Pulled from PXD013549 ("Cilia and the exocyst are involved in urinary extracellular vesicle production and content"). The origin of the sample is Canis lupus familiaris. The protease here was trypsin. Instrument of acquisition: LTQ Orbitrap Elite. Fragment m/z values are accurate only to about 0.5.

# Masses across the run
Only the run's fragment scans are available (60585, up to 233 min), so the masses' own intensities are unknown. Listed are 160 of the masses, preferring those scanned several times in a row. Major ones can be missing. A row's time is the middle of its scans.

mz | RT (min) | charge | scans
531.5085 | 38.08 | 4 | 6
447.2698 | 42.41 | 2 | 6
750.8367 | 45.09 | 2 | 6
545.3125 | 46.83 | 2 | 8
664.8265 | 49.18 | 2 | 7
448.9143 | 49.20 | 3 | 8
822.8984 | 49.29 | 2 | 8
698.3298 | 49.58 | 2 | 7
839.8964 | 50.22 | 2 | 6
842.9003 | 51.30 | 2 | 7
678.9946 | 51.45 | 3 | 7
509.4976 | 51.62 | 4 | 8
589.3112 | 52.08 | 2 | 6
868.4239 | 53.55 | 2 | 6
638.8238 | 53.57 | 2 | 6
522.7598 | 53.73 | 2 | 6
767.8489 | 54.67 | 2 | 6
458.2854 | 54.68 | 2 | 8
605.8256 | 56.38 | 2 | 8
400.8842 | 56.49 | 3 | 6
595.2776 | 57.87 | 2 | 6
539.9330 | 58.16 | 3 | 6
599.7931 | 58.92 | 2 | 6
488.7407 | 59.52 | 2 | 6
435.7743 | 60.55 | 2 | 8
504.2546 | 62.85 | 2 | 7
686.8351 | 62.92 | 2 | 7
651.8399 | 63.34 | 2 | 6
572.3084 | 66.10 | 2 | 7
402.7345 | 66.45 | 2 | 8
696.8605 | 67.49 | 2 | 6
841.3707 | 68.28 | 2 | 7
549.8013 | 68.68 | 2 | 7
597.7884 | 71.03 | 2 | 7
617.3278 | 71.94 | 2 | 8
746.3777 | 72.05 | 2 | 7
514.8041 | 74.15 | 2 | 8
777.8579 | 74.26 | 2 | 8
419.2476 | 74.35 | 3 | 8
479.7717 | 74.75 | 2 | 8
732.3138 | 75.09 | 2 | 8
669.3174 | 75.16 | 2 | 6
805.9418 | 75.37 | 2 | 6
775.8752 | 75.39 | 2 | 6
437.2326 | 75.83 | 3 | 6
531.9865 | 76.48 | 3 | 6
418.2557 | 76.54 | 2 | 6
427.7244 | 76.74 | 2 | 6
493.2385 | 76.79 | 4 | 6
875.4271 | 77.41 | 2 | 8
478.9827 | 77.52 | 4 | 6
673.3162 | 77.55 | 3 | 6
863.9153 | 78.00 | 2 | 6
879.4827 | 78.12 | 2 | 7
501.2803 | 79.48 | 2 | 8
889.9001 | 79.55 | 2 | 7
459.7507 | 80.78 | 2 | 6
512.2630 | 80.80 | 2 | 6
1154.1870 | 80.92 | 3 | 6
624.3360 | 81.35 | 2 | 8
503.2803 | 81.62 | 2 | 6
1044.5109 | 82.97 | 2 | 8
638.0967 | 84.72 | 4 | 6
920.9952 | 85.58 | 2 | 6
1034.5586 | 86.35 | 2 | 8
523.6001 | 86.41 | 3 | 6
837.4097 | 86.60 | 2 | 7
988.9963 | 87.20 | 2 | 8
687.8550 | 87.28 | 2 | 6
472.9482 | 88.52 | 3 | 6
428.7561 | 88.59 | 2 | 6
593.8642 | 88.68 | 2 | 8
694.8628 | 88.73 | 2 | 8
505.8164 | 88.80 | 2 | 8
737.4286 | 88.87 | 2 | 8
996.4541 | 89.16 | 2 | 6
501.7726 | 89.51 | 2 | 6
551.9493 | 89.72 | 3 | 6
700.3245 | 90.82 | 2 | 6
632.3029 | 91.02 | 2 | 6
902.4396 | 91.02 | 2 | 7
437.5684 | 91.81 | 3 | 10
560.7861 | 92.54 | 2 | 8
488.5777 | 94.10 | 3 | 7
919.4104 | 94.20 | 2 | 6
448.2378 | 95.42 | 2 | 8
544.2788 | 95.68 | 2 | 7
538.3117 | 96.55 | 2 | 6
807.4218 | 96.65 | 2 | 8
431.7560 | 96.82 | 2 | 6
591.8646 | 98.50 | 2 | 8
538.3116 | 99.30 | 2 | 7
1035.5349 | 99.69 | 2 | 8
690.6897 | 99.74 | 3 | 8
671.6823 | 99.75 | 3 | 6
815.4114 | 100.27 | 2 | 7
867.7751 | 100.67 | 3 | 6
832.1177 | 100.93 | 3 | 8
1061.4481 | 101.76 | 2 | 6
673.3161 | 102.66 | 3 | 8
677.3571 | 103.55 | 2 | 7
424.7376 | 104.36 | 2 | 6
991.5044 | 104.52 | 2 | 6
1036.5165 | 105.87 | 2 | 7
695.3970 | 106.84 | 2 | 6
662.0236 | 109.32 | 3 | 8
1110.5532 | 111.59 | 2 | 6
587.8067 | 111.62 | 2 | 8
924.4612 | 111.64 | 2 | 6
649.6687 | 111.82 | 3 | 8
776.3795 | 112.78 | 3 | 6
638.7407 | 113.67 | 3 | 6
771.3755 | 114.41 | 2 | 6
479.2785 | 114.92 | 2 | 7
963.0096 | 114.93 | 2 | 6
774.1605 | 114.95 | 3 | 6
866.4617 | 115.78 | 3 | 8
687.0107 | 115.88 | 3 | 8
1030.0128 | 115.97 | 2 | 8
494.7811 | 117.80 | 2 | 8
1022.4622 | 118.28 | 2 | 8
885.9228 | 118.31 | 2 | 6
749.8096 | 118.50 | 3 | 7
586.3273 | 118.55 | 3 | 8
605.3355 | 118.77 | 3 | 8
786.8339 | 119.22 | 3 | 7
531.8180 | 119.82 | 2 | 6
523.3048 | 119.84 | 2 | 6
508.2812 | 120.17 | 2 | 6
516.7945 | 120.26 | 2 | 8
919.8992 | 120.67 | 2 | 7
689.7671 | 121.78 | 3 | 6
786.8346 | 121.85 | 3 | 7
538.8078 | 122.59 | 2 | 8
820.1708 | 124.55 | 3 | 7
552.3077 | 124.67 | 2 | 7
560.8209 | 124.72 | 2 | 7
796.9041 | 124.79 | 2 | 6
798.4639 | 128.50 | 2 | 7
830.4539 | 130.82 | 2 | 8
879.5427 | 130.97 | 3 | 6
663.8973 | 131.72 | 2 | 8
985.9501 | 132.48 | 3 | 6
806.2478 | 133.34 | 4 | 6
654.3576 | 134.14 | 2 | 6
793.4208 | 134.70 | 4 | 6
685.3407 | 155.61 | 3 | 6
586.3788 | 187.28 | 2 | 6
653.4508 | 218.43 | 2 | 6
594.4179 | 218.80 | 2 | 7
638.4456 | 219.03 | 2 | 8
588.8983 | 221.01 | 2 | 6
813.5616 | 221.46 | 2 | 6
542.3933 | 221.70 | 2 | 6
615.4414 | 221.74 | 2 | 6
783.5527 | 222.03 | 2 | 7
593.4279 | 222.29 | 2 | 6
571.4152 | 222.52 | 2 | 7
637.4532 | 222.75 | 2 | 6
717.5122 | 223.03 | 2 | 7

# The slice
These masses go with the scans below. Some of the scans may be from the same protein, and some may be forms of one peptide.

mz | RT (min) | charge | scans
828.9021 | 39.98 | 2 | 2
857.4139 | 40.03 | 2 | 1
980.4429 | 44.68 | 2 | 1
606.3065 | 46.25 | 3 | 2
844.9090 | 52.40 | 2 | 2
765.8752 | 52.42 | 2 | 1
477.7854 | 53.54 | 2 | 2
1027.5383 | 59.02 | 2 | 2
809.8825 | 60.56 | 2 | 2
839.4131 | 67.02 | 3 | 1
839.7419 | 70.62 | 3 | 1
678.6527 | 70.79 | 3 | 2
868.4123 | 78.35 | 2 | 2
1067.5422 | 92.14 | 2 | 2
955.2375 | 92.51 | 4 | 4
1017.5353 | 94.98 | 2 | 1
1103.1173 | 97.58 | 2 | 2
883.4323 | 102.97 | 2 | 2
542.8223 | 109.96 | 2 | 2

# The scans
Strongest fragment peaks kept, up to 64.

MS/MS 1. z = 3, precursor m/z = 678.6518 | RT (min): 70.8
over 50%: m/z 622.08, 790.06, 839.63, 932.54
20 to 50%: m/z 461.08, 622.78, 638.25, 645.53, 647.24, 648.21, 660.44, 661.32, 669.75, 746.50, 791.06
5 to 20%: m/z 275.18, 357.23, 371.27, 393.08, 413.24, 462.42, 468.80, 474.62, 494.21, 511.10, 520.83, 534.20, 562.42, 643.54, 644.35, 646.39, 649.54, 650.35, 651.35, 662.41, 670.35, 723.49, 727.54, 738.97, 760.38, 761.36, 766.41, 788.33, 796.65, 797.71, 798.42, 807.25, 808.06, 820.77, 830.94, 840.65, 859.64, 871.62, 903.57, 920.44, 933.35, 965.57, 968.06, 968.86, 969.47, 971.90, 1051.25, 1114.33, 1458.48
Ions assigned: 275.18 y(2), 357.23 b(3), 461.08 y(4), 622.08 y(16)+++, 638.25 b(11)++, 645.53 y(17)+++, 647.24 y(6), 746.50 y(13)++, 760.38 y(7), 790.06 y(14)++, 839.63 y(15)++, 920.44 y(8), 932.54 y(16)++, 968.06 y(17)++, 1051.25 y(9), 1114.33 b(10), 1458.48 b(13)
Candidate: VAWVSHDSTMC[+57.0215]LADADKK
Conf.: secure, 99%
From: Actin-related protein 2/3 complex subunit (ARPC1B, A0A8C0NDL7)

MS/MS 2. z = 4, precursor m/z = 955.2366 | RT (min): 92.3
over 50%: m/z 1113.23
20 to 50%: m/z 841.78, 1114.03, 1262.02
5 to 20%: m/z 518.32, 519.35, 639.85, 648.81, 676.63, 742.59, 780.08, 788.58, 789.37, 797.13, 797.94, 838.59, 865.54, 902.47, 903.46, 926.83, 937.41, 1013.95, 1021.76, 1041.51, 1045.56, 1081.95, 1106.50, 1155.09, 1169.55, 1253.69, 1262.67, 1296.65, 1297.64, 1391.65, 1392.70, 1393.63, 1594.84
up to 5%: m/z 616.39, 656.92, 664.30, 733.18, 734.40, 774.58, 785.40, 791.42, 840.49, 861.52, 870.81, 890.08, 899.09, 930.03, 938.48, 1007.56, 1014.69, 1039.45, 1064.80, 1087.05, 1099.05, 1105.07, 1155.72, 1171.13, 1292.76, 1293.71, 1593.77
Ions assigned: 742.59 y(23)+++, 841.78 y(26)+++, 903.46 y(9), 926.83 y(29)+++, 930.03 y(19)++, 1013.95 y(21)++, 1021.76 y(31)+++, 1041.51 b(9), 1113.23 y(23)++, 1169.55 y(24)++ or b(22)++, 1262.02 y(26)++ or b(24)++, 1296.65 y(14) or b(12), 1297.64 y(27)++ or b(25)++, 1593.77 b(15), 1594.84 b(15) iso1
Candidate: DLQQSIAREPSAPSIPTPAYQSSPAGGHAPAPPTPAPR
Conf.: probable, 90%
From: Programmed cell death 6-interacting protein (PDCD6IP, A0A8C0PIN7)

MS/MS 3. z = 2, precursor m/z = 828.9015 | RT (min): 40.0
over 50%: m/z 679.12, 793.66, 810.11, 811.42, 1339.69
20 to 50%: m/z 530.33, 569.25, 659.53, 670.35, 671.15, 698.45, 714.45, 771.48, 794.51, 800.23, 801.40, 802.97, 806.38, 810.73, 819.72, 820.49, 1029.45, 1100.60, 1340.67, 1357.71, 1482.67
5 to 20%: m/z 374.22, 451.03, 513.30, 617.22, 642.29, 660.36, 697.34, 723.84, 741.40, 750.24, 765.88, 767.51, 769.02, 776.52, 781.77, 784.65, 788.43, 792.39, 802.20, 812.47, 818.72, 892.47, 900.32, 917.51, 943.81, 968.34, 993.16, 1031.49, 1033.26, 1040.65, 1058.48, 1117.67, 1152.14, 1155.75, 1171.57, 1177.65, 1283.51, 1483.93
Ions assigned: 374.22 y(3), 513.30 y(4)-NH3, 530.33 y(4), 642.29 y(5)-NH3 or b(13)++, 659.53 y(5), 660.36 y(5) iso1, 679.12 y(12)++, 714.45 y(13)++, 771.48 y(6)-NH3, 788.43 y(6), 793.66 y(15)++, 819.72 prec-H2O++, 917.51 y(7), 1029.45 y(8)-NH3, 1100.60 y(9)-NH3, 1117.67 y(9), 1171.57 y(10)-NH3, 1283.51 b(13), 1482.67 b(15)
Candidate: ASAAPAAAEEEERQAR
Conf.: secure, 99%
From: Solute carrier family 7 member 5 (A0A8C0SFR7)

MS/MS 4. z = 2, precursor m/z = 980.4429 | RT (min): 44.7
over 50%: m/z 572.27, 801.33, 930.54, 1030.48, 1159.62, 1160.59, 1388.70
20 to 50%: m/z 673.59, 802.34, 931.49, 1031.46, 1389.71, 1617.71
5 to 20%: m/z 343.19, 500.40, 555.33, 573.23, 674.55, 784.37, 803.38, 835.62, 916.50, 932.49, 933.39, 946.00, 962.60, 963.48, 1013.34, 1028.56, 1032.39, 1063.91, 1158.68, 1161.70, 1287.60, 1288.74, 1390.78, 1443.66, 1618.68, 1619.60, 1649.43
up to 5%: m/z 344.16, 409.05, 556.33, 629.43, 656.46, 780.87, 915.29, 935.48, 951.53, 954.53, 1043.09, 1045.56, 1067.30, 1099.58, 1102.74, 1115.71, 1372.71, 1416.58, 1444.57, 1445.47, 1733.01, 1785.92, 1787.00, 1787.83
Ions assigned: 343.19 b(3), 500.40 y(4)-NH3, 555.33 b(6)-NH3, 572.27 b(6), 573.23 b(6) iso1, 656.46 y(6)-NH3, 673.59 y(6), 674.55 y(6) iso1, 780.87 y(17)++, 784.37 b(9)-NH3, 801.33 b(9), 915.29 b(11), 930.54 y(9), 931.49 y(9) iso1, 1013.34 b(12)-NH3, 1028.56 y(10)-NH3, 1030.48 b(12), 1031.46 b(12) iso1, 1045.56 y(10), 1102.74 y(11), 1159.62 y(12), 1160.59 y(12) iso1, 1287.60 b(15), 1288.74 b(15) iso1, 1388.70 y(15), 1389.71 y(15) iso1, 1443.66 b(17), 1444.57 b(17) iso1, 1617.71 y(18), 1618.68 y(18) iso1
Candidate: RADGGDGGDGGDGAEGVTLQR
Conf.: secure, 99%
From: Solute carrier family 7 member 5 (A0A8C0SFR7)

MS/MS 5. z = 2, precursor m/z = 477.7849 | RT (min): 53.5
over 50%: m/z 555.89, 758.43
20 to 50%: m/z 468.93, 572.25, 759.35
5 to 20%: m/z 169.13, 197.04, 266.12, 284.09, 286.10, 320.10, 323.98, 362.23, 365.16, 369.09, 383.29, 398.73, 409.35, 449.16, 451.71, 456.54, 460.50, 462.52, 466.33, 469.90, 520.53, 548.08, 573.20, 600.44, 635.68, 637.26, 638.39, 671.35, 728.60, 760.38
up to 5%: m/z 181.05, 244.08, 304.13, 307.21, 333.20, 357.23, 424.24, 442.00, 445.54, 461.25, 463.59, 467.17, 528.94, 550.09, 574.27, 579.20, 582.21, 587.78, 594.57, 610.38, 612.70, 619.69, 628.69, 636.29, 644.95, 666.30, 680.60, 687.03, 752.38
Ions assigned: 169.13 a(2), 197.04 b(2), 266.12 b(3)-H2O, 284.09 b(3), 362.23 y(3), 365.16 b(4)-H2O, 383.29 b(4), 468.93 prec-H2O++, 572.25 y(5), 573.20 y(5) iso1, 671.35 y(6), 758.43 y(7), 759.35 y(7) iso1
Candidate: PVSVPISQK
Conf.: secure, 98%
From: Programmed cell death 6-interacting protein (PDCD6IP, A0A8C0PIN7)

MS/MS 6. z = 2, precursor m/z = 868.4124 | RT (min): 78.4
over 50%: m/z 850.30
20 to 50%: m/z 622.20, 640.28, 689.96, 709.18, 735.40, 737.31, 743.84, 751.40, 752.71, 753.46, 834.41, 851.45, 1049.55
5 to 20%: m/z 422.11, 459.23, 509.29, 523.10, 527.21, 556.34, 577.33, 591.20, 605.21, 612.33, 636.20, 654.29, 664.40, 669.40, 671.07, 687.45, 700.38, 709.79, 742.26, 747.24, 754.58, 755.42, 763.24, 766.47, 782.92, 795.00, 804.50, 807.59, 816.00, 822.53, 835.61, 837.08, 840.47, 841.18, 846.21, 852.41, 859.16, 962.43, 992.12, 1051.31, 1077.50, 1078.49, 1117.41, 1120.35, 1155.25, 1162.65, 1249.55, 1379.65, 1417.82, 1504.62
Ions assigned: 459.23 a(5), 556.34 b(6)-H2O, 605.21 y(5), 669.40 b(7)-H2O, 687.45 b(7), 763.24 y(7), 834.41 y(8), 835.61 y(8) iso1, 962.43 y(9), 1049.55 y(10), 1162.65 y(11), 1249.55 y(12), 1417.82 y(14), 1504.62 y(15)
Candidate: AC[+57.0215]SPASLSQASADLETK
Conf.: secure, 99%
From: RING-type E3 ubiquitin transferase (TRIM25, A0A8C0MWK7)

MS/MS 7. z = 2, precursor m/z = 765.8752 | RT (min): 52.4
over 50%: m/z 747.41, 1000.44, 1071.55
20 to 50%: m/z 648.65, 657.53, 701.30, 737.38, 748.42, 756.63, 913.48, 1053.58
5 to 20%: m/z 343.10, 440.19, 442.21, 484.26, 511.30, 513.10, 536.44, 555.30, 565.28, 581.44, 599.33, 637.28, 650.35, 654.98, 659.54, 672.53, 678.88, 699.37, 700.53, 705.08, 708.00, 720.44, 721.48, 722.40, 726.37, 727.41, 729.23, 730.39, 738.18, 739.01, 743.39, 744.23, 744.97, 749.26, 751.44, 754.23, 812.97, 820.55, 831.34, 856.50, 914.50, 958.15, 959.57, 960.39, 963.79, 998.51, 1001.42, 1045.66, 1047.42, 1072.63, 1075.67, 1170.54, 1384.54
Ions assigned: 343.10 b(4)-H2O, 442.21 b(5)-H2O, 484.26 y(4), 513.10 b(6)-H2O, 536.44 y(11)++, 599.33 y(5), 744.23 b(9)-H2O, 751.44 y(7)-H2O, 756.63 prec-H2O++, 856.50 y(8), 913.48 y(9), 914.50 y(9) iso1, 1000.44 y(10), 1001.42 y(10) iso1, 1047.42 b(12), 1071.55 y(11), 1072.63 y(11) iso1, 1170.54 y(12), 1384.54 b(15)
Candidate: SEGSVASGSGLDSLHK
Conf.: secure, 99%
From: Actin-related protein 2/3 complex subunit (ARPC1B, A0A8C0NDL7)

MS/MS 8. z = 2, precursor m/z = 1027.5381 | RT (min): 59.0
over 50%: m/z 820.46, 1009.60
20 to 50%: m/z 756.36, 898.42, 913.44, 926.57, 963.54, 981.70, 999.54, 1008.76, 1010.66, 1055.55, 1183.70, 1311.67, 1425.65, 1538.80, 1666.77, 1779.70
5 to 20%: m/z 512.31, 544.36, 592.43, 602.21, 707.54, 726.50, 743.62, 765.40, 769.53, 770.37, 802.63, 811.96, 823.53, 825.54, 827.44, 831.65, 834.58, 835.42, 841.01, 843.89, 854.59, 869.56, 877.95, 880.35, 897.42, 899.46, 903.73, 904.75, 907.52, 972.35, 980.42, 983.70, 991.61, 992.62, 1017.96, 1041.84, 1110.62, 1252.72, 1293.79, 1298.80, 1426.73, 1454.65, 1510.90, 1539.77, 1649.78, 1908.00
Ions assigned: 592.43 b(11)++, 726.50 y(6)-NH3, 743.62 y(6), 756.36 b(7), 820.46 y(14)++, 854.59 y(7)-NH3, 877.95 y(15)++, 913.44 y(16)++, 926.57 b(9), 981.70 y(8)-H2O, 999.54 y(8), 1055.55 b(10), 1110.62 y(9)-H2O, 1183.70 b(11), 1293.79 b(12)-H2O, 1298.80 y(11), 1311.67 b(12), 1425.65 b(13), 1538.80 b(14), 1539.77 b(14) iso1, 1649.78 b(15)-NH3, 1666.77 b(15), 1908.00 b(17)
Candidate: VEADRGQGLEQQNLQLQK
Conf.: secure, 99%
From: Cingulin (CGN, A7YH32)

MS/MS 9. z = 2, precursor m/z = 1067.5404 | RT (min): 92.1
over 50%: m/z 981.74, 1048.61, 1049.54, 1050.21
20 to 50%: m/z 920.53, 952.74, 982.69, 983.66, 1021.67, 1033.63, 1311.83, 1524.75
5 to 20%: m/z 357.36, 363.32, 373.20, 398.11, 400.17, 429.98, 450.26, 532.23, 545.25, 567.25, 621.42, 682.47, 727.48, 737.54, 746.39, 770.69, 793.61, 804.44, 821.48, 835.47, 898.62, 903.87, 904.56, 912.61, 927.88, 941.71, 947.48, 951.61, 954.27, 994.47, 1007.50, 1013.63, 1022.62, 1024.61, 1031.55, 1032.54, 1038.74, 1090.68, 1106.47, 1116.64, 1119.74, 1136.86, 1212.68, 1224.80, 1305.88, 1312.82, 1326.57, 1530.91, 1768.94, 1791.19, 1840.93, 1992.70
Ions assigned: none made
Candidate: no confident match

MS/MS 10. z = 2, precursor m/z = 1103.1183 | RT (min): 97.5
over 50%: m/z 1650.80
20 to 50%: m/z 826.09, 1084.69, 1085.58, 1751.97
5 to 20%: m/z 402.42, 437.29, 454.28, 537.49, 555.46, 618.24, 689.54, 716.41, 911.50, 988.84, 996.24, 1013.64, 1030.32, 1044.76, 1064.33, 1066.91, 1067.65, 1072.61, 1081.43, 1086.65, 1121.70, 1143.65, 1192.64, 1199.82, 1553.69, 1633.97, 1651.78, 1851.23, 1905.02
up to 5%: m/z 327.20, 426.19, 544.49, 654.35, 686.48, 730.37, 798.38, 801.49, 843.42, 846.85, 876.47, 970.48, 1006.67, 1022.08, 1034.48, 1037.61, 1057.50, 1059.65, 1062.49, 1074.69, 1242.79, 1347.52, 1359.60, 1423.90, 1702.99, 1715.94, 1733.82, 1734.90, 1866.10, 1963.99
Ions assigned: 327.20 a(3), 402.42 y(3), 437.29 b(4)-NH3, 454.28 b(4), 537.49 b(5)-H2O, 555.46 b(5), 730.37 y(6), 826.09 y(15)++, 876.47 y(16)++, 988.84 b(9)-H2O, 1006.67 b(9), 1013.64 y(9), 1030.32 y(19)-H2O++, 1067.65 y(10)-NH3, 1084.69 y(10), 1085.58 y(10) iso1, 1121.70 b(10), 1192.64 b(11), 1199.82 y(11), 1553.69 y(14), 1633.97 y(15)-NH3, 1650.80 y(15), 1651.78 y(15) iso1, 1702.99 b(16), 1733.82 y(16)-H2O, 1734.90 y(16)-NH3, 1751.97 y(16), 1963.99 y(18)
Candidate: KILVTPPQEDAPSVNITNIR
Conf.: secure, 99%
From: transketolase (TKT, A0A8P0P403)

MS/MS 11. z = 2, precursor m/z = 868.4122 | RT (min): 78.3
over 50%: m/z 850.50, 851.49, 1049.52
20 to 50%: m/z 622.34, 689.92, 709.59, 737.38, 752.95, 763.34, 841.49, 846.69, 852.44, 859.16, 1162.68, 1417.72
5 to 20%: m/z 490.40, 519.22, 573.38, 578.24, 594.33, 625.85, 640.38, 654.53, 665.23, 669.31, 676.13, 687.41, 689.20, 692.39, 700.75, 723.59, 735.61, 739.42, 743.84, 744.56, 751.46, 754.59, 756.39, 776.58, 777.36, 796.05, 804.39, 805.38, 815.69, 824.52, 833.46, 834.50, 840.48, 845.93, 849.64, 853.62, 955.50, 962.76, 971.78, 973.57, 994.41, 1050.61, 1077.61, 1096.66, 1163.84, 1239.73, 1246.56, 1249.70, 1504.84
The same precursor as scan 6 and at about the same time. Shared peaks include that scan's b(7), y(7), y(8), y(10), y(11), y(12), y(14) and y(15).
Ions assigned: 490.40 y(4), 669.31 b(7)-H2O, 687.41 b(7), 709.59 y(14)++, 752.95 y(15)++, 756.39 b(8)-H2O, 763.34 y(7), 834.50 y(8), 955.50 b(10)-H2O, 973.57 b(10), 1049.52 y(10), 1050.61 y(10) iso1, 1162.68 y(11), 1163.84 y(11) iso1, 1246.56 b(13), 1249.70 y(12), 1417.72 y(14), 1504.84 y(15)
Candidate: AC[+57.0215]SPASLSQASADLETK
Conf.: secure, 99%
From: RING-type E3 ubiquitin transferase (TRIM25, A0A8C0MWK7)

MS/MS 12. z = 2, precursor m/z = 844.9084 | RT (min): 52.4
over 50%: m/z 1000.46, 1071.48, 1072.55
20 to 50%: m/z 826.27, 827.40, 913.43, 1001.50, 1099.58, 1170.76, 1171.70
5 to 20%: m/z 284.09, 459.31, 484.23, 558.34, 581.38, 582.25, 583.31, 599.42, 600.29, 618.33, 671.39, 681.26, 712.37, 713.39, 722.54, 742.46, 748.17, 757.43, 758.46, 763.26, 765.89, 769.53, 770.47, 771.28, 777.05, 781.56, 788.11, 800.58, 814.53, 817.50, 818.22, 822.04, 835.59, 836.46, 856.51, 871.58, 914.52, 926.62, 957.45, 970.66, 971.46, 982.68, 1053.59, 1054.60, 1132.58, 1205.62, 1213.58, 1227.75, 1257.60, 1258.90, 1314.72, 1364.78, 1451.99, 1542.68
Relative to scan 7, the neutral mass is about 158.07 Da heavier. The peaks in common include scan 7's y(4), y(5), y(8), y(9), y(10), y(11) and y(12). Shifted by that mass: scan 7's b(12) to 1205.62 (b(14) here), b(15) to 1542.68 (b(17) here).
Ions assigned: 284.09 y(2), 484.23 y(4), 581.38 y(5)-H2O, 582.25 y(5)-NH3, 599.42 y(5), 618.33 b(7), 671.39 b(8)-H2O, 712.37 y(6), 722.54 y(15)++, 765.89 y(16)++, 769.53 y(7), 770.47 y(7) iso1, 800.58 y(17)-H2O++, 856.51 y(8), 913.43 y(9), 914.52 y(9) iso1, 982.68 y(10)-H2O, 1000.46 y(10), 1001.50 y(10) iso1, 1053.59 y(11)-H2O, 1071.48 y(11), 1072.55 y(11) iso1, 1170.76 y(12), 1171.70 y(12) iso1, 1205.62 b(14), 1257.60 y(13), 1314.72 y(14), 1542.68 b(17)
Candidate: ASSEGSVASGSGLDSLHK
Conf.: secure, 99%
From: Actin-related protein 2/3 complex subunit (ARPC1B, A0A8C0NDL7)

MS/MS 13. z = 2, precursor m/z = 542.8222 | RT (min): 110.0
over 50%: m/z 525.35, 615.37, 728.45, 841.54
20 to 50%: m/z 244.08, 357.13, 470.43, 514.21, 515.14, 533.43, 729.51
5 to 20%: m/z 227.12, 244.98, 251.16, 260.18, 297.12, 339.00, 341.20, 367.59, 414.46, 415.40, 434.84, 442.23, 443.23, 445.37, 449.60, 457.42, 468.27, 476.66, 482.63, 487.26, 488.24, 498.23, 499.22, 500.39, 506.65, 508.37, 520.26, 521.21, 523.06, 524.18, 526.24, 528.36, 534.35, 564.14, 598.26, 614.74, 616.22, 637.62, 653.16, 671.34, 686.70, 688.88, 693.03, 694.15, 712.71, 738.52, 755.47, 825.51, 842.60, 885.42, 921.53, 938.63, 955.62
Ions assigned: 227.12 b(2)-NH3, 244.08 b(2), 260.18 y(2), 357.13 b(3), 442.23 a(4), 487.26 y(4), 488.24 y(4) iso1, 598.26 b(5), 615.37 y(5), 616.22 y(5) iso1, 728.45 y(6), 729.51 y(6) iso1, 825.51 b(7), 841.54 y(7), 842.60 y(7) iso1, 921.53 b(8)-NH3, 938.63 b(8)
Candidate: DQLIQNLLK
Conf.: secure, 99%
From: L-lactate dehydrogenase (LDHA, A0A8C0PCN9)

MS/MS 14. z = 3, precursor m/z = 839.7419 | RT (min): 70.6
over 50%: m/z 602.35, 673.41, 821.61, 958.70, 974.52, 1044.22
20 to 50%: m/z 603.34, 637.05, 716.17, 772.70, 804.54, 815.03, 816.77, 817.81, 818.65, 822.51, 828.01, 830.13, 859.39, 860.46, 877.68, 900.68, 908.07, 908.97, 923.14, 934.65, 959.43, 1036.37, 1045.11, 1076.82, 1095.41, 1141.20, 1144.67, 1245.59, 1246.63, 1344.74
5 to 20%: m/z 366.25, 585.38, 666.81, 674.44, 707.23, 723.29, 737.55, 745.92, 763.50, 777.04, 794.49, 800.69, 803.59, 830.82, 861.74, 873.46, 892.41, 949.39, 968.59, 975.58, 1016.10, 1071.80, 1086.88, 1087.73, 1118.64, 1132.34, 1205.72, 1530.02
Ions assigned: 366.25 b(3), 585.38 y(5)-NH3, 602.35 y(5), 603.34 y(5) iso1, 637.05 b(11)++, 673.41 y(6), 674.44 y(6) iso1, 716.17 b(13)++, 763.50 b(14)-H2O++, 772.70 b(14)++, 830.13 b(15)++, 859.39 y(7), 860.46 y(7) iso1, 873.46 b(7), 923.14 b(16)++, 958.70 b(17)++, 974.52 y(8), 975.58 y(8) iso1, 1071.80 b(19)++, 1076.82 y(19)++, 1087.73 y(9), 1132.34 y(20)-H2O++, 1141.20 y(20)++, 1144.67 y(10), 1245.59 y(11), 1344.74 y(12)
Candidate: VHELKEHN[+0.9840]GQVTGIDWAPESNR
Conf.: probable, 95%
From: Actin-related protein 2/3 complex subunit (ARPC1B, A0A8C0NDL7)

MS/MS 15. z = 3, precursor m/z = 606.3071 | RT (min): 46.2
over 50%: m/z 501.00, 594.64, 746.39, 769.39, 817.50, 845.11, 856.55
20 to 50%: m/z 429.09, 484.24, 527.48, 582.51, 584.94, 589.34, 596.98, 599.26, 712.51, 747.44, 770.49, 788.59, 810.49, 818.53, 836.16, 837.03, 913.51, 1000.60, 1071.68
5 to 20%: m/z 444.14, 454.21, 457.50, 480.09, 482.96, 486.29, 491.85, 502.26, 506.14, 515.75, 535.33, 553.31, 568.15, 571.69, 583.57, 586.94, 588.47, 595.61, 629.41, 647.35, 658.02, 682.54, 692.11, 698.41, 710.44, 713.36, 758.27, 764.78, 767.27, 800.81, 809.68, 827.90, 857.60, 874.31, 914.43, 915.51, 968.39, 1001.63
Compared with scan 12, this peptide measures about 128.10 Da heavier. Shared peaks include that scan's y(4), y(5), y(6), y(7), y(8), y(9), y(10) and y(11). Shifted by that mass: that scan's b(7) to 746.39 (b(8) here).
Ions assigned: 457.50 y(9)++, 484.24 y(4), 486.29 b(5)-NH3, 501.00 y(10)++, 553.31 b(13)++, 599.26 y(5), 629.41 y(13)++ or b(7)-H2O, 647.35 b(7), 658.02 y(14)++, 712.51 y(6), 713.36 y(6) iso1, 746.39 b(8), 747.44 b(8) iso1, 769.39 y(7), 770.49 y(7) iso1, 809.68 y(17)++, 817.50 b(9), 818.53 b(9) iso1, 836.16 b(18)++, 845.11 y(18)++, 856.55 y(8), 857.60 y(8) iso1, 913.51 y(9), 914.43 y(9) iso1, 1000.60 y(10), 1001.63 y(10) iso1, 1071.68 y(11)
Candidate: KASSEGSVASGSGLDSLHK
Conf.: secure, 99%
From: Actin-related protein 2/3 complex subunit (ARPC1B, A0A8C0NDL7)

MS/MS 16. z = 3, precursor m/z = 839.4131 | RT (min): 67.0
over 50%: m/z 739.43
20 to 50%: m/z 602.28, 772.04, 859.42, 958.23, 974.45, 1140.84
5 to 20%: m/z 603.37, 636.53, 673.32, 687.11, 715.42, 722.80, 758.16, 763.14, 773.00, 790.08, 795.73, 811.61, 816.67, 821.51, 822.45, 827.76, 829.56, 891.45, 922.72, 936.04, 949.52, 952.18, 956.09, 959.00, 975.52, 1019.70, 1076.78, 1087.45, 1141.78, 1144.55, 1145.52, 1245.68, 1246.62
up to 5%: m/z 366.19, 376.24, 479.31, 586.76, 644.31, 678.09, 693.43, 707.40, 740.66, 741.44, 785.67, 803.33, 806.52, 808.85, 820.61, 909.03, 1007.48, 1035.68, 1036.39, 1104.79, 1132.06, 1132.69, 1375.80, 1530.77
Against scan 14, this peptide measures about 0.99 Da lighter. Recurring here: that scan's y(5), y(6), y(7), y(8), y(9), y(10), y(11) and y(20)++.
Ions assigned: 366.19 b(3), 376.24 y(3), 479.31 b(4), 586.76 b(10)++, 602.28 y(5), 603.37 y(5) iso1, 636.53 b(11)++, 673.32 y(6), 687.11 b(12)++, 715.42 b(13)++, 772.04 b(14)++, 829.56 b(15)++, 859.42 y(7), 922.72 b(16)++, 958.23 b(17)++, 974.45 y(8), 975.52 y(8) iso1, 1019.70 y(18)++, 1087.45 y(9), 1140.84 y(20)++, 1144.55 y(10), 1145.52 y(10) iso1, 1245.68 y(11)
Candidate: VHELKEHNGQVTGIDWAPESNR
Conf.: secure, 99%
From: Actin-related protein 2/3 complex subunit (ARPC1B, A0A8C0NDL7)

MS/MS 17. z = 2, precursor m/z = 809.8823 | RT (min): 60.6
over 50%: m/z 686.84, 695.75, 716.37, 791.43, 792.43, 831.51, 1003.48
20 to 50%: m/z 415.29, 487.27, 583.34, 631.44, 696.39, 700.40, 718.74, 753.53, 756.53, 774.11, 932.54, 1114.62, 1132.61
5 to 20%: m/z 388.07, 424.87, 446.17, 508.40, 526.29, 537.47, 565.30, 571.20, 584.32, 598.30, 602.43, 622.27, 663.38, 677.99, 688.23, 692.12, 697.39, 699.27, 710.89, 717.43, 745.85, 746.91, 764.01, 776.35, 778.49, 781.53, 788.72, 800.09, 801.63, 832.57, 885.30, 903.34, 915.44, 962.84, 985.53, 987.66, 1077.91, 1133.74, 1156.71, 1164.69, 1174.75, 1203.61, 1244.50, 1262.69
Ions assigned: 487.27 y(4) or b(4), 598.30 b(5)-H2O, 602.43 y(5), 631.44 y(11)++, 695.75 y(12)++, 716.37 y(6), 717.43 y(6) iso1, 753.53 y(13)++, 831.51 y(7), 832.57 y(7) iso1, 885.30 b(8)-H2O, 903.34 b(8), 915.44 y(8)-NH3, 932.54 y(8), 985.53 y(9)-H2O, 1003.48 y(9), 1132.61 y(10), 1133.74 y(10) iso1
Candidate: LDEEEATDNDLRAK
Conf.: secure, 99%
From: Programmed cell death 6-interacting protein (PDCD6IP, A0A8C0PIN7)

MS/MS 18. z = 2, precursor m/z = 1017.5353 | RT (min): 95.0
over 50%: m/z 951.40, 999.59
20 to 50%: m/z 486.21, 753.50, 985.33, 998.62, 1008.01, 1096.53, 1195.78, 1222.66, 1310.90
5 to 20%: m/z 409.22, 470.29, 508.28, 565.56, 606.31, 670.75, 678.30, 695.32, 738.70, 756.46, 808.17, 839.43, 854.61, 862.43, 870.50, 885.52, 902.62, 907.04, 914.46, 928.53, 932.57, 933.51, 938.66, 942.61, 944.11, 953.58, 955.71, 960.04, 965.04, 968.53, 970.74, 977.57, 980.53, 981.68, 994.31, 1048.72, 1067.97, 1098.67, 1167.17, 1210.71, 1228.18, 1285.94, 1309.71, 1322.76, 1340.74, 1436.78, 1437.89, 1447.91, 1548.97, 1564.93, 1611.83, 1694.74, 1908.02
Compared with scan 13, this peptide measures about 949.43 Da heavier. The peaks in common include scan 13's b(8). Shifted by that mass: scan 13's y(4) to 1436.78 (y(12) here), y(5) to 1564.93 (y(13) here).
Ions assigned: 470.29 b(4), 486.21 y(4), 695.32 b(6)-NH3, 839.43 y(7), 938.66 b(8), 951.40 y(8)-NH3 or y(16)-H2O++, 960.04 y(16)++, 968.53 y(8), 1048.72 b(9)-H2O, 1096.53 y(9), 1195.78 b(10), 1310.90 b(11), 1322.76 y(11), 1436.78 y(12), 1437.89 y(12) iso1, 1447.91 b(12), 1548.97 b(13), 1564.93 y(13)
Candidate: DQLIQNLLKEDHTPQNK
Conf.: secure, 99%
From: L-lactate dehydrogenase (LDHA, A0A8C0PCN9)

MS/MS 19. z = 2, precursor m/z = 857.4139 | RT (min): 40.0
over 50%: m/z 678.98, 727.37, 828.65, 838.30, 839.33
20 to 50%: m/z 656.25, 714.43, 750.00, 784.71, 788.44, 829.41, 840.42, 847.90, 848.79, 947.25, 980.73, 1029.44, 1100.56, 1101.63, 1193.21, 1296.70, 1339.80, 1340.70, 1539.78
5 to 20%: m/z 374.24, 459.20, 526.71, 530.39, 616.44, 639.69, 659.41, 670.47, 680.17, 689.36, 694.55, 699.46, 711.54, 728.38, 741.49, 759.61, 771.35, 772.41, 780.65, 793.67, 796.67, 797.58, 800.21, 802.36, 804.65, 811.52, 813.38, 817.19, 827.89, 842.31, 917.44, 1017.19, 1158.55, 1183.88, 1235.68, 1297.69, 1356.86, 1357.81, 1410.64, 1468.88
Compared with scan 3, this peptide measures about 57.02 Da heavier. Recurring here: that scan's y(3), y(4), y(5), y(6), y(7), y(12)++, y(13)++ and y(15)++. Shifted by that mass: that scan's b(13) to 1340.70, b(15) to 1539.78.
Ions assigned: 374.24 y(3), 530.39 y(4), 659.41 y(5), 678.98 y(12)++, 714.43 y(13)++, 750.00 y(14)++, 771.35 y(6)-NH3, 788.44 y(6), 793.67 y(15)++, 797.58 b(9), 848.79 prec-H2O++, 917.44 y(7), 1029.44 y(8)-NH3, 1340.70 b(13), 1356.86 y(12), 1357.81 y(12) iso1, 1410.64 y(13)-NH3, 1468.88 b(14), 1539.78 b(15)
Candidate: [+57.0215]-ASAAPAAAEEEERQAR
Conf.: probable, 85%
From: Solute carrier family 7 member 5 (A0A8C0SFR7)

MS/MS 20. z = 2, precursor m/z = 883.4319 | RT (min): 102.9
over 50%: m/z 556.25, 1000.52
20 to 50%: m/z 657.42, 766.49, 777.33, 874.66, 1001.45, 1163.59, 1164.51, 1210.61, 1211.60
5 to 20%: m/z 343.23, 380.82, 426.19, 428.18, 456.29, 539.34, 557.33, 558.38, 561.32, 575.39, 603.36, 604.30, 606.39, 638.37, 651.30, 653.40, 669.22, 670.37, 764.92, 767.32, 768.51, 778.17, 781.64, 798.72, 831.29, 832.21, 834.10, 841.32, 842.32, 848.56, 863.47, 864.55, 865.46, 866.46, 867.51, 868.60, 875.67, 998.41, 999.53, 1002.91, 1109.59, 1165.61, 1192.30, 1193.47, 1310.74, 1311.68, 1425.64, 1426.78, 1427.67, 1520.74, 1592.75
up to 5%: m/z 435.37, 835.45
Ions assigned: 343.23 y(3)-NH3, 456.29 b(4), 539.34 y(5)-NH3, 556.25 y(5), 557.33 y(5) iso1, 575.39 a(5), 603.36 b(5), 604.30 b(5) iso1, 657.42 y(6), 766.49 b(6), 767.32 b(6) iso1, 768.51 y(13)-H2O++, 777.33 y(13)++, 863.47 b(7)-H2O, 864.55 b(7)-NH3, 867.51 y(8)-H2O, 868.60 y(8)-H2O iso1, 874.66 prec-H2O++, 1000.52 y(9), 1001.45 y(9) iso1, 1109.59 b(9), 1163.59 y(10), 1164.51 y(10) iso1, 1210.61 b(10), 1211.60 b(10) iso1, 1310.74 y(11), 1311.68 y(11) iso1, 1425.64 y(12), 1520.74 b(13)
Candidate: IVQDFYDPMTPVNAR
Conf.: secure, 99%
From: Claudin (CLDN1, A0A8C0T9W5)

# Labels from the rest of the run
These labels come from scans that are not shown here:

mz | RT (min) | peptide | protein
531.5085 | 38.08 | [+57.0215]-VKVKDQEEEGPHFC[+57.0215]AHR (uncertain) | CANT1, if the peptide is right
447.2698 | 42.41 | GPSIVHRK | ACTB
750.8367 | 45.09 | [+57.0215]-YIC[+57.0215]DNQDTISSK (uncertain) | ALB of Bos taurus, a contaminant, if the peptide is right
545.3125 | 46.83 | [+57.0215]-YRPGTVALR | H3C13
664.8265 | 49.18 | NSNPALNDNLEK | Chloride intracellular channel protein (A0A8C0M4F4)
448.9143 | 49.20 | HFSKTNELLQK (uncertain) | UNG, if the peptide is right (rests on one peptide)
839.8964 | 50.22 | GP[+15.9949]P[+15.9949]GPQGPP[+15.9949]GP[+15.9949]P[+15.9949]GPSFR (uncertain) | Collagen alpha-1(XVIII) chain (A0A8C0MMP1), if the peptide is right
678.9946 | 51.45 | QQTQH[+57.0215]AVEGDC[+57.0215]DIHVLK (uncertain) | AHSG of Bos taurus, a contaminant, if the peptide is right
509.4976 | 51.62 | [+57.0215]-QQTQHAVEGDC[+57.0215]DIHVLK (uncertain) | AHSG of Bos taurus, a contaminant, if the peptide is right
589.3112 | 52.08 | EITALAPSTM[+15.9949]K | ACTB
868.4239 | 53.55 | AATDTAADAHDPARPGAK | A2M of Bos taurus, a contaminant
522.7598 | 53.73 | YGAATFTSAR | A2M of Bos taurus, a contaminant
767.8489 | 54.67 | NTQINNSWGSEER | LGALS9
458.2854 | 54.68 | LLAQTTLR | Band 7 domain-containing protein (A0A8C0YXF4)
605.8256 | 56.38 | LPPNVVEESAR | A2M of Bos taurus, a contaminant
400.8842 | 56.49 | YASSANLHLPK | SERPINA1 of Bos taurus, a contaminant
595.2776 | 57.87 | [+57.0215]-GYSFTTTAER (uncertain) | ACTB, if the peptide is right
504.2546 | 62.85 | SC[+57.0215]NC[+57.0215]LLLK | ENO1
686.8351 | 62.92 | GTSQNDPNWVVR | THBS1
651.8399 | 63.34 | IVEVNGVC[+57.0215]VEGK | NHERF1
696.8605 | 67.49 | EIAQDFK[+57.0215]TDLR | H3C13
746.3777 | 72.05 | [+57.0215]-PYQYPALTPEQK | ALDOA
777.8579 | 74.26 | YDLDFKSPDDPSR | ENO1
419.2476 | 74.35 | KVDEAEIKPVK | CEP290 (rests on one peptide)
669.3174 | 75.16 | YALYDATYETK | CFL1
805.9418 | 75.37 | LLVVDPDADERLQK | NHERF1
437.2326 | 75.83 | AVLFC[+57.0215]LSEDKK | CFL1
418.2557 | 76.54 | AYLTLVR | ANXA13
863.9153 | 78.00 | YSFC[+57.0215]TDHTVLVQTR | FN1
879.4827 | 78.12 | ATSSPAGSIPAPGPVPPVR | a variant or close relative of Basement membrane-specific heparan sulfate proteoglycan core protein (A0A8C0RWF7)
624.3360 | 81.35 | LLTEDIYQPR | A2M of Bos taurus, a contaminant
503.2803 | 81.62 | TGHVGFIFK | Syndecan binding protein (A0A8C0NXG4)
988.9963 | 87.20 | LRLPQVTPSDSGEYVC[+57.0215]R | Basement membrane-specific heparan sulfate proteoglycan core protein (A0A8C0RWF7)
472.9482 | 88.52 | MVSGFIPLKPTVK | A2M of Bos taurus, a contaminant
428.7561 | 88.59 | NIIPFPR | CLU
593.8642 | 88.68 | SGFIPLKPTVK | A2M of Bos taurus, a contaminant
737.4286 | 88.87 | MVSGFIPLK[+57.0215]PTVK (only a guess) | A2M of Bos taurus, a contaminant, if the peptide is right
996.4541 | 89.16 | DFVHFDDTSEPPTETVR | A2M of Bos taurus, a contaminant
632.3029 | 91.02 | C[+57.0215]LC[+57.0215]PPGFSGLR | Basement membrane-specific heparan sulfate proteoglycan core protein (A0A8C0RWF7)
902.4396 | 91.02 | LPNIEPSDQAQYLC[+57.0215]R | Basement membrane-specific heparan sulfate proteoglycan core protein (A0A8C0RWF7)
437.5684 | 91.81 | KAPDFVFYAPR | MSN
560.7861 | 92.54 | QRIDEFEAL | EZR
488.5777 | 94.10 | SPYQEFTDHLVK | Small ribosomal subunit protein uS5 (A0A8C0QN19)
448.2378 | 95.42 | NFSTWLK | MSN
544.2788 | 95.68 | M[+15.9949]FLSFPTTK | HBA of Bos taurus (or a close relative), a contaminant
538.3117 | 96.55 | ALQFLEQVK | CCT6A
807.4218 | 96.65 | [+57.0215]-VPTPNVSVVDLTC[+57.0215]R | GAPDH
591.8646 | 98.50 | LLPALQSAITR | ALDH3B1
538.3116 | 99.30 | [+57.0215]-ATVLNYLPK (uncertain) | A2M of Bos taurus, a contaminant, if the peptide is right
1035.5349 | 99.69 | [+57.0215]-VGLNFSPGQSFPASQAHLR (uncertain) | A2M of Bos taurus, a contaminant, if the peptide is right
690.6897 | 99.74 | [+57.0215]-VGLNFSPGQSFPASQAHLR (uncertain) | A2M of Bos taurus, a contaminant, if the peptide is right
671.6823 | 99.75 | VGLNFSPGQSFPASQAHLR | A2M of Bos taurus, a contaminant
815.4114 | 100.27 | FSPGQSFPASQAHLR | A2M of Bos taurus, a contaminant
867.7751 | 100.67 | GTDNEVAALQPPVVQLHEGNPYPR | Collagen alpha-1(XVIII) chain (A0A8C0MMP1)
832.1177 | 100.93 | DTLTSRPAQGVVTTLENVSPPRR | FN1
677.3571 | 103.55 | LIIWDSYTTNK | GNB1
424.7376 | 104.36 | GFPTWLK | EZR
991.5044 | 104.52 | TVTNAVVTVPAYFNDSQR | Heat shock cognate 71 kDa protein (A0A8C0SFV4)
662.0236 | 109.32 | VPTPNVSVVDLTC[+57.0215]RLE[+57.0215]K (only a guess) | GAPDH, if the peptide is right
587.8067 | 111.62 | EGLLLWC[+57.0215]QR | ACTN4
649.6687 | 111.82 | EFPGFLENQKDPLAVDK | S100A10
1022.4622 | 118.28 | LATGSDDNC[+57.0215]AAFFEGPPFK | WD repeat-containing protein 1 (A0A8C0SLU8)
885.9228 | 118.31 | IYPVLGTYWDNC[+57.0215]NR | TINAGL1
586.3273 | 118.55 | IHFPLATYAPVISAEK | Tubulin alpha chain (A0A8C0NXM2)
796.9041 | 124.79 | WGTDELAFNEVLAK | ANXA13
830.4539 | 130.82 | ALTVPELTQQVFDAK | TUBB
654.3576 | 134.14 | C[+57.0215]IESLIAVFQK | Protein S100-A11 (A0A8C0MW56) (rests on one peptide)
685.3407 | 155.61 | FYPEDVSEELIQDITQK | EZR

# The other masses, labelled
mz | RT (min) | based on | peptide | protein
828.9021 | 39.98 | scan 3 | ASAAPAAAEEEERQAR | Solute carrier family 7 member 5 (A0A8C0SFR7)
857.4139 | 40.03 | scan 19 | [+57.0215]-ASAAPAAAEEEERQAR | Solute carrier family 7 member 5 (A0A8C0SFR7)
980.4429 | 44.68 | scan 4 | RADGGDGGDGGDGAEGVTLQR | Solute carrier family 7 member 5 (A0A8C0SFR7)
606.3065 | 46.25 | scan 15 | KASSEGSVASGSGLDSLHK | ARPC1B
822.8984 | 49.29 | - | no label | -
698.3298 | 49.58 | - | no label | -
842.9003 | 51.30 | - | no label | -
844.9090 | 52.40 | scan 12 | ASSEGSVASGSGLDSLHK | ARPC1B
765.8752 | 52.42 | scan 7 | SEGSVASGSGLDSLHK | ARPC1B
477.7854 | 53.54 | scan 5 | PVSVPISQK | PDCD6IP
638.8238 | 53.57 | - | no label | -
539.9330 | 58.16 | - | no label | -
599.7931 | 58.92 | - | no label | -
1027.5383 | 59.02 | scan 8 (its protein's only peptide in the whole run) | VEADRGQGLEQQNLQLQK | CGN (rests on one peptide)
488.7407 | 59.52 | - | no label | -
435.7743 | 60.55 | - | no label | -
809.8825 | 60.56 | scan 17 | LDEEEATDNDLRAK | PDCD6IP
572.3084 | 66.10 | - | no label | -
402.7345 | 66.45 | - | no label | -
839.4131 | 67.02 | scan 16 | VHELKEHNGQVTGIDWAPESNR | ARPC1B
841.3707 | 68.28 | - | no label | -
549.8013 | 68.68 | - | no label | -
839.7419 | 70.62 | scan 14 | VHELKEHN[+0.9840]GQVTGIDWAPESNR | ARPC1B
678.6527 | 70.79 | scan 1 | VAWVSHDSTMC[+57.0215]LADADKK | ARPC1B
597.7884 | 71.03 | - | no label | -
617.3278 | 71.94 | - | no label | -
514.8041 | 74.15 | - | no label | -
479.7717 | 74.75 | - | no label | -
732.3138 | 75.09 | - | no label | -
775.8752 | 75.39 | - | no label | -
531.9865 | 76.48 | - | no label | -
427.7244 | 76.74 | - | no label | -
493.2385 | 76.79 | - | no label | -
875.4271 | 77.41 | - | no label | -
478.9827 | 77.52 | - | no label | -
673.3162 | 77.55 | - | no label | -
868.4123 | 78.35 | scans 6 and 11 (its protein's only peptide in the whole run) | AC[+57.0215]SPASLSQASADLETK | TRIM25 (rests on one peptide)
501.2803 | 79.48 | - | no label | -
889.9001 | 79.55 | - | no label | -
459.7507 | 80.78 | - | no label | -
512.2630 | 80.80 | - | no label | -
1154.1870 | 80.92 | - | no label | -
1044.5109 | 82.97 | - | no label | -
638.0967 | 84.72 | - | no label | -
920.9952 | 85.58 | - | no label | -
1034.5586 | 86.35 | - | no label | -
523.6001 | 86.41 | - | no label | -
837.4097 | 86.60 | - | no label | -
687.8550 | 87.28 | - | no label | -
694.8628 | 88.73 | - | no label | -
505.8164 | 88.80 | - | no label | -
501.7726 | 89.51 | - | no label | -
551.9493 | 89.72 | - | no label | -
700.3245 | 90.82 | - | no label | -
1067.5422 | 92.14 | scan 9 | no label | -
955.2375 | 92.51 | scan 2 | DLQQSIAREPSAPSIPTPAYQSSPAGGHAPAPPTPAPR | PDCD6IP
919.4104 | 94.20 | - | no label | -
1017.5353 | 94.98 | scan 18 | DQLIQNLLKEDHTPQNK | LDHA
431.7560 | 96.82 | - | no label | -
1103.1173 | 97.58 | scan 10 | KILVTPPQEDAPSVNITNIR | TKT
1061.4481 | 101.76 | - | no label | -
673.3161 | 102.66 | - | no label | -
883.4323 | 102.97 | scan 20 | IVQDFYDPMTPVNAR | CLDN1
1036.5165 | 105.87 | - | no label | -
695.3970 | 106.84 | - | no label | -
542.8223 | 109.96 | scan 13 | DQLIQNLLK | LDHA
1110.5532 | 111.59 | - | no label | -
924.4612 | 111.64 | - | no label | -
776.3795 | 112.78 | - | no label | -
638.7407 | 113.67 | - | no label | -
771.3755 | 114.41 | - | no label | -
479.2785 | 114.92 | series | likely an ethoxylated polymer, in a series 44.026 Da apart in neutral mass | -
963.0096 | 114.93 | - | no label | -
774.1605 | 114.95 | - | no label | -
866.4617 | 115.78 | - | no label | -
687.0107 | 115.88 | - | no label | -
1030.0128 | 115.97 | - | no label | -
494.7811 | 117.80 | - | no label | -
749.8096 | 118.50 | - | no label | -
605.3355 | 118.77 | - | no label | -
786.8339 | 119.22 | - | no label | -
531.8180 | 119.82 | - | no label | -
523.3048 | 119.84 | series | likely an ethoxylated polymer, in a series 44.026 Da apart in neutral mass | -
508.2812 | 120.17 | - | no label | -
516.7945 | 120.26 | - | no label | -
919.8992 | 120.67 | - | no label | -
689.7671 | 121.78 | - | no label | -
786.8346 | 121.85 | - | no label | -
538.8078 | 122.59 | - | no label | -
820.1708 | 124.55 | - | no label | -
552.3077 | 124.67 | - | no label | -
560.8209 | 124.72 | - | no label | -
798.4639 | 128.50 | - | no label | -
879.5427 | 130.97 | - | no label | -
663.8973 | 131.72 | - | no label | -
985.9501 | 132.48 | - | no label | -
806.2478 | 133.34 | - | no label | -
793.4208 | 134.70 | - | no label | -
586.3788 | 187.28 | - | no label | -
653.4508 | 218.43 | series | likely an ethoxylated polymer, in a series 44.026 Da apart in neutral mass | -
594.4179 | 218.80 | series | likely an ethoxylated polymer, in a series 44.026 Da apart in neutral mass | -
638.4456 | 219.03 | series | likely an ethoxylated polymer, in a series 44.026 Da apart in neutral mass | -
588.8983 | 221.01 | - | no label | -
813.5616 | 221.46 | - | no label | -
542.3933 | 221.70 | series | likely an ethoxylated polymer, in a series 44.026 Da apart in neutral mass | -
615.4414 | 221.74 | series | likely an ethoxylated polymer, in a series 44.026 Da apart in neutral mass | -
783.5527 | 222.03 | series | likely an ethoxylated polymer, in a series 44.026 Da apart in neutral mass | -
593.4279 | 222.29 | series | likely an ethoxylated polymer, in a series 44.026 Da apart in neutral mass | -
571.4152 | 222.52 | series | likely an ethoxylated polymer, in a series 44.026 Da apart in neutral mass | -
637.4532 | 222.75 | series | likely an ethoxylated polymer, in a series 44.026 Da apart in neutral mass | -
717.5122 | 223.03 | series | likely an ethoxylated polymer, in a series 44.026 Da apart in neutral mass | -

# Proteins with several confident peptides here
- Scans 1, 7, 12, 14, 15 and 16: 5 peptides of Actin-related protein 2/3 complex subunit (ARPC1B, A0A8C0NDL7). These scans cover residues 45-66, 217-234 and 308-326 of its 372 residues.
- Scans 2, 5 and 17: 3 peptides of Programmed cell death 6-interacting protein (PDCD6IP, A0A8C0PIN7). These scans cover residues 342-350, 458-471 and 708-745 of its 913 residues.
- Scans 3, 4 and 19: 2 peptides of Solute carrier family 7 member 5 (A0A8C0SFR7). These scans cover residues 10-25 and 33-53 of its 467 residues.
- Scans 13 and 18: 2 peptides of L-lactate dehydrogenase (LDHA, A0A8C0PCN9). These scans cover residues 65-81 of its 391 residues.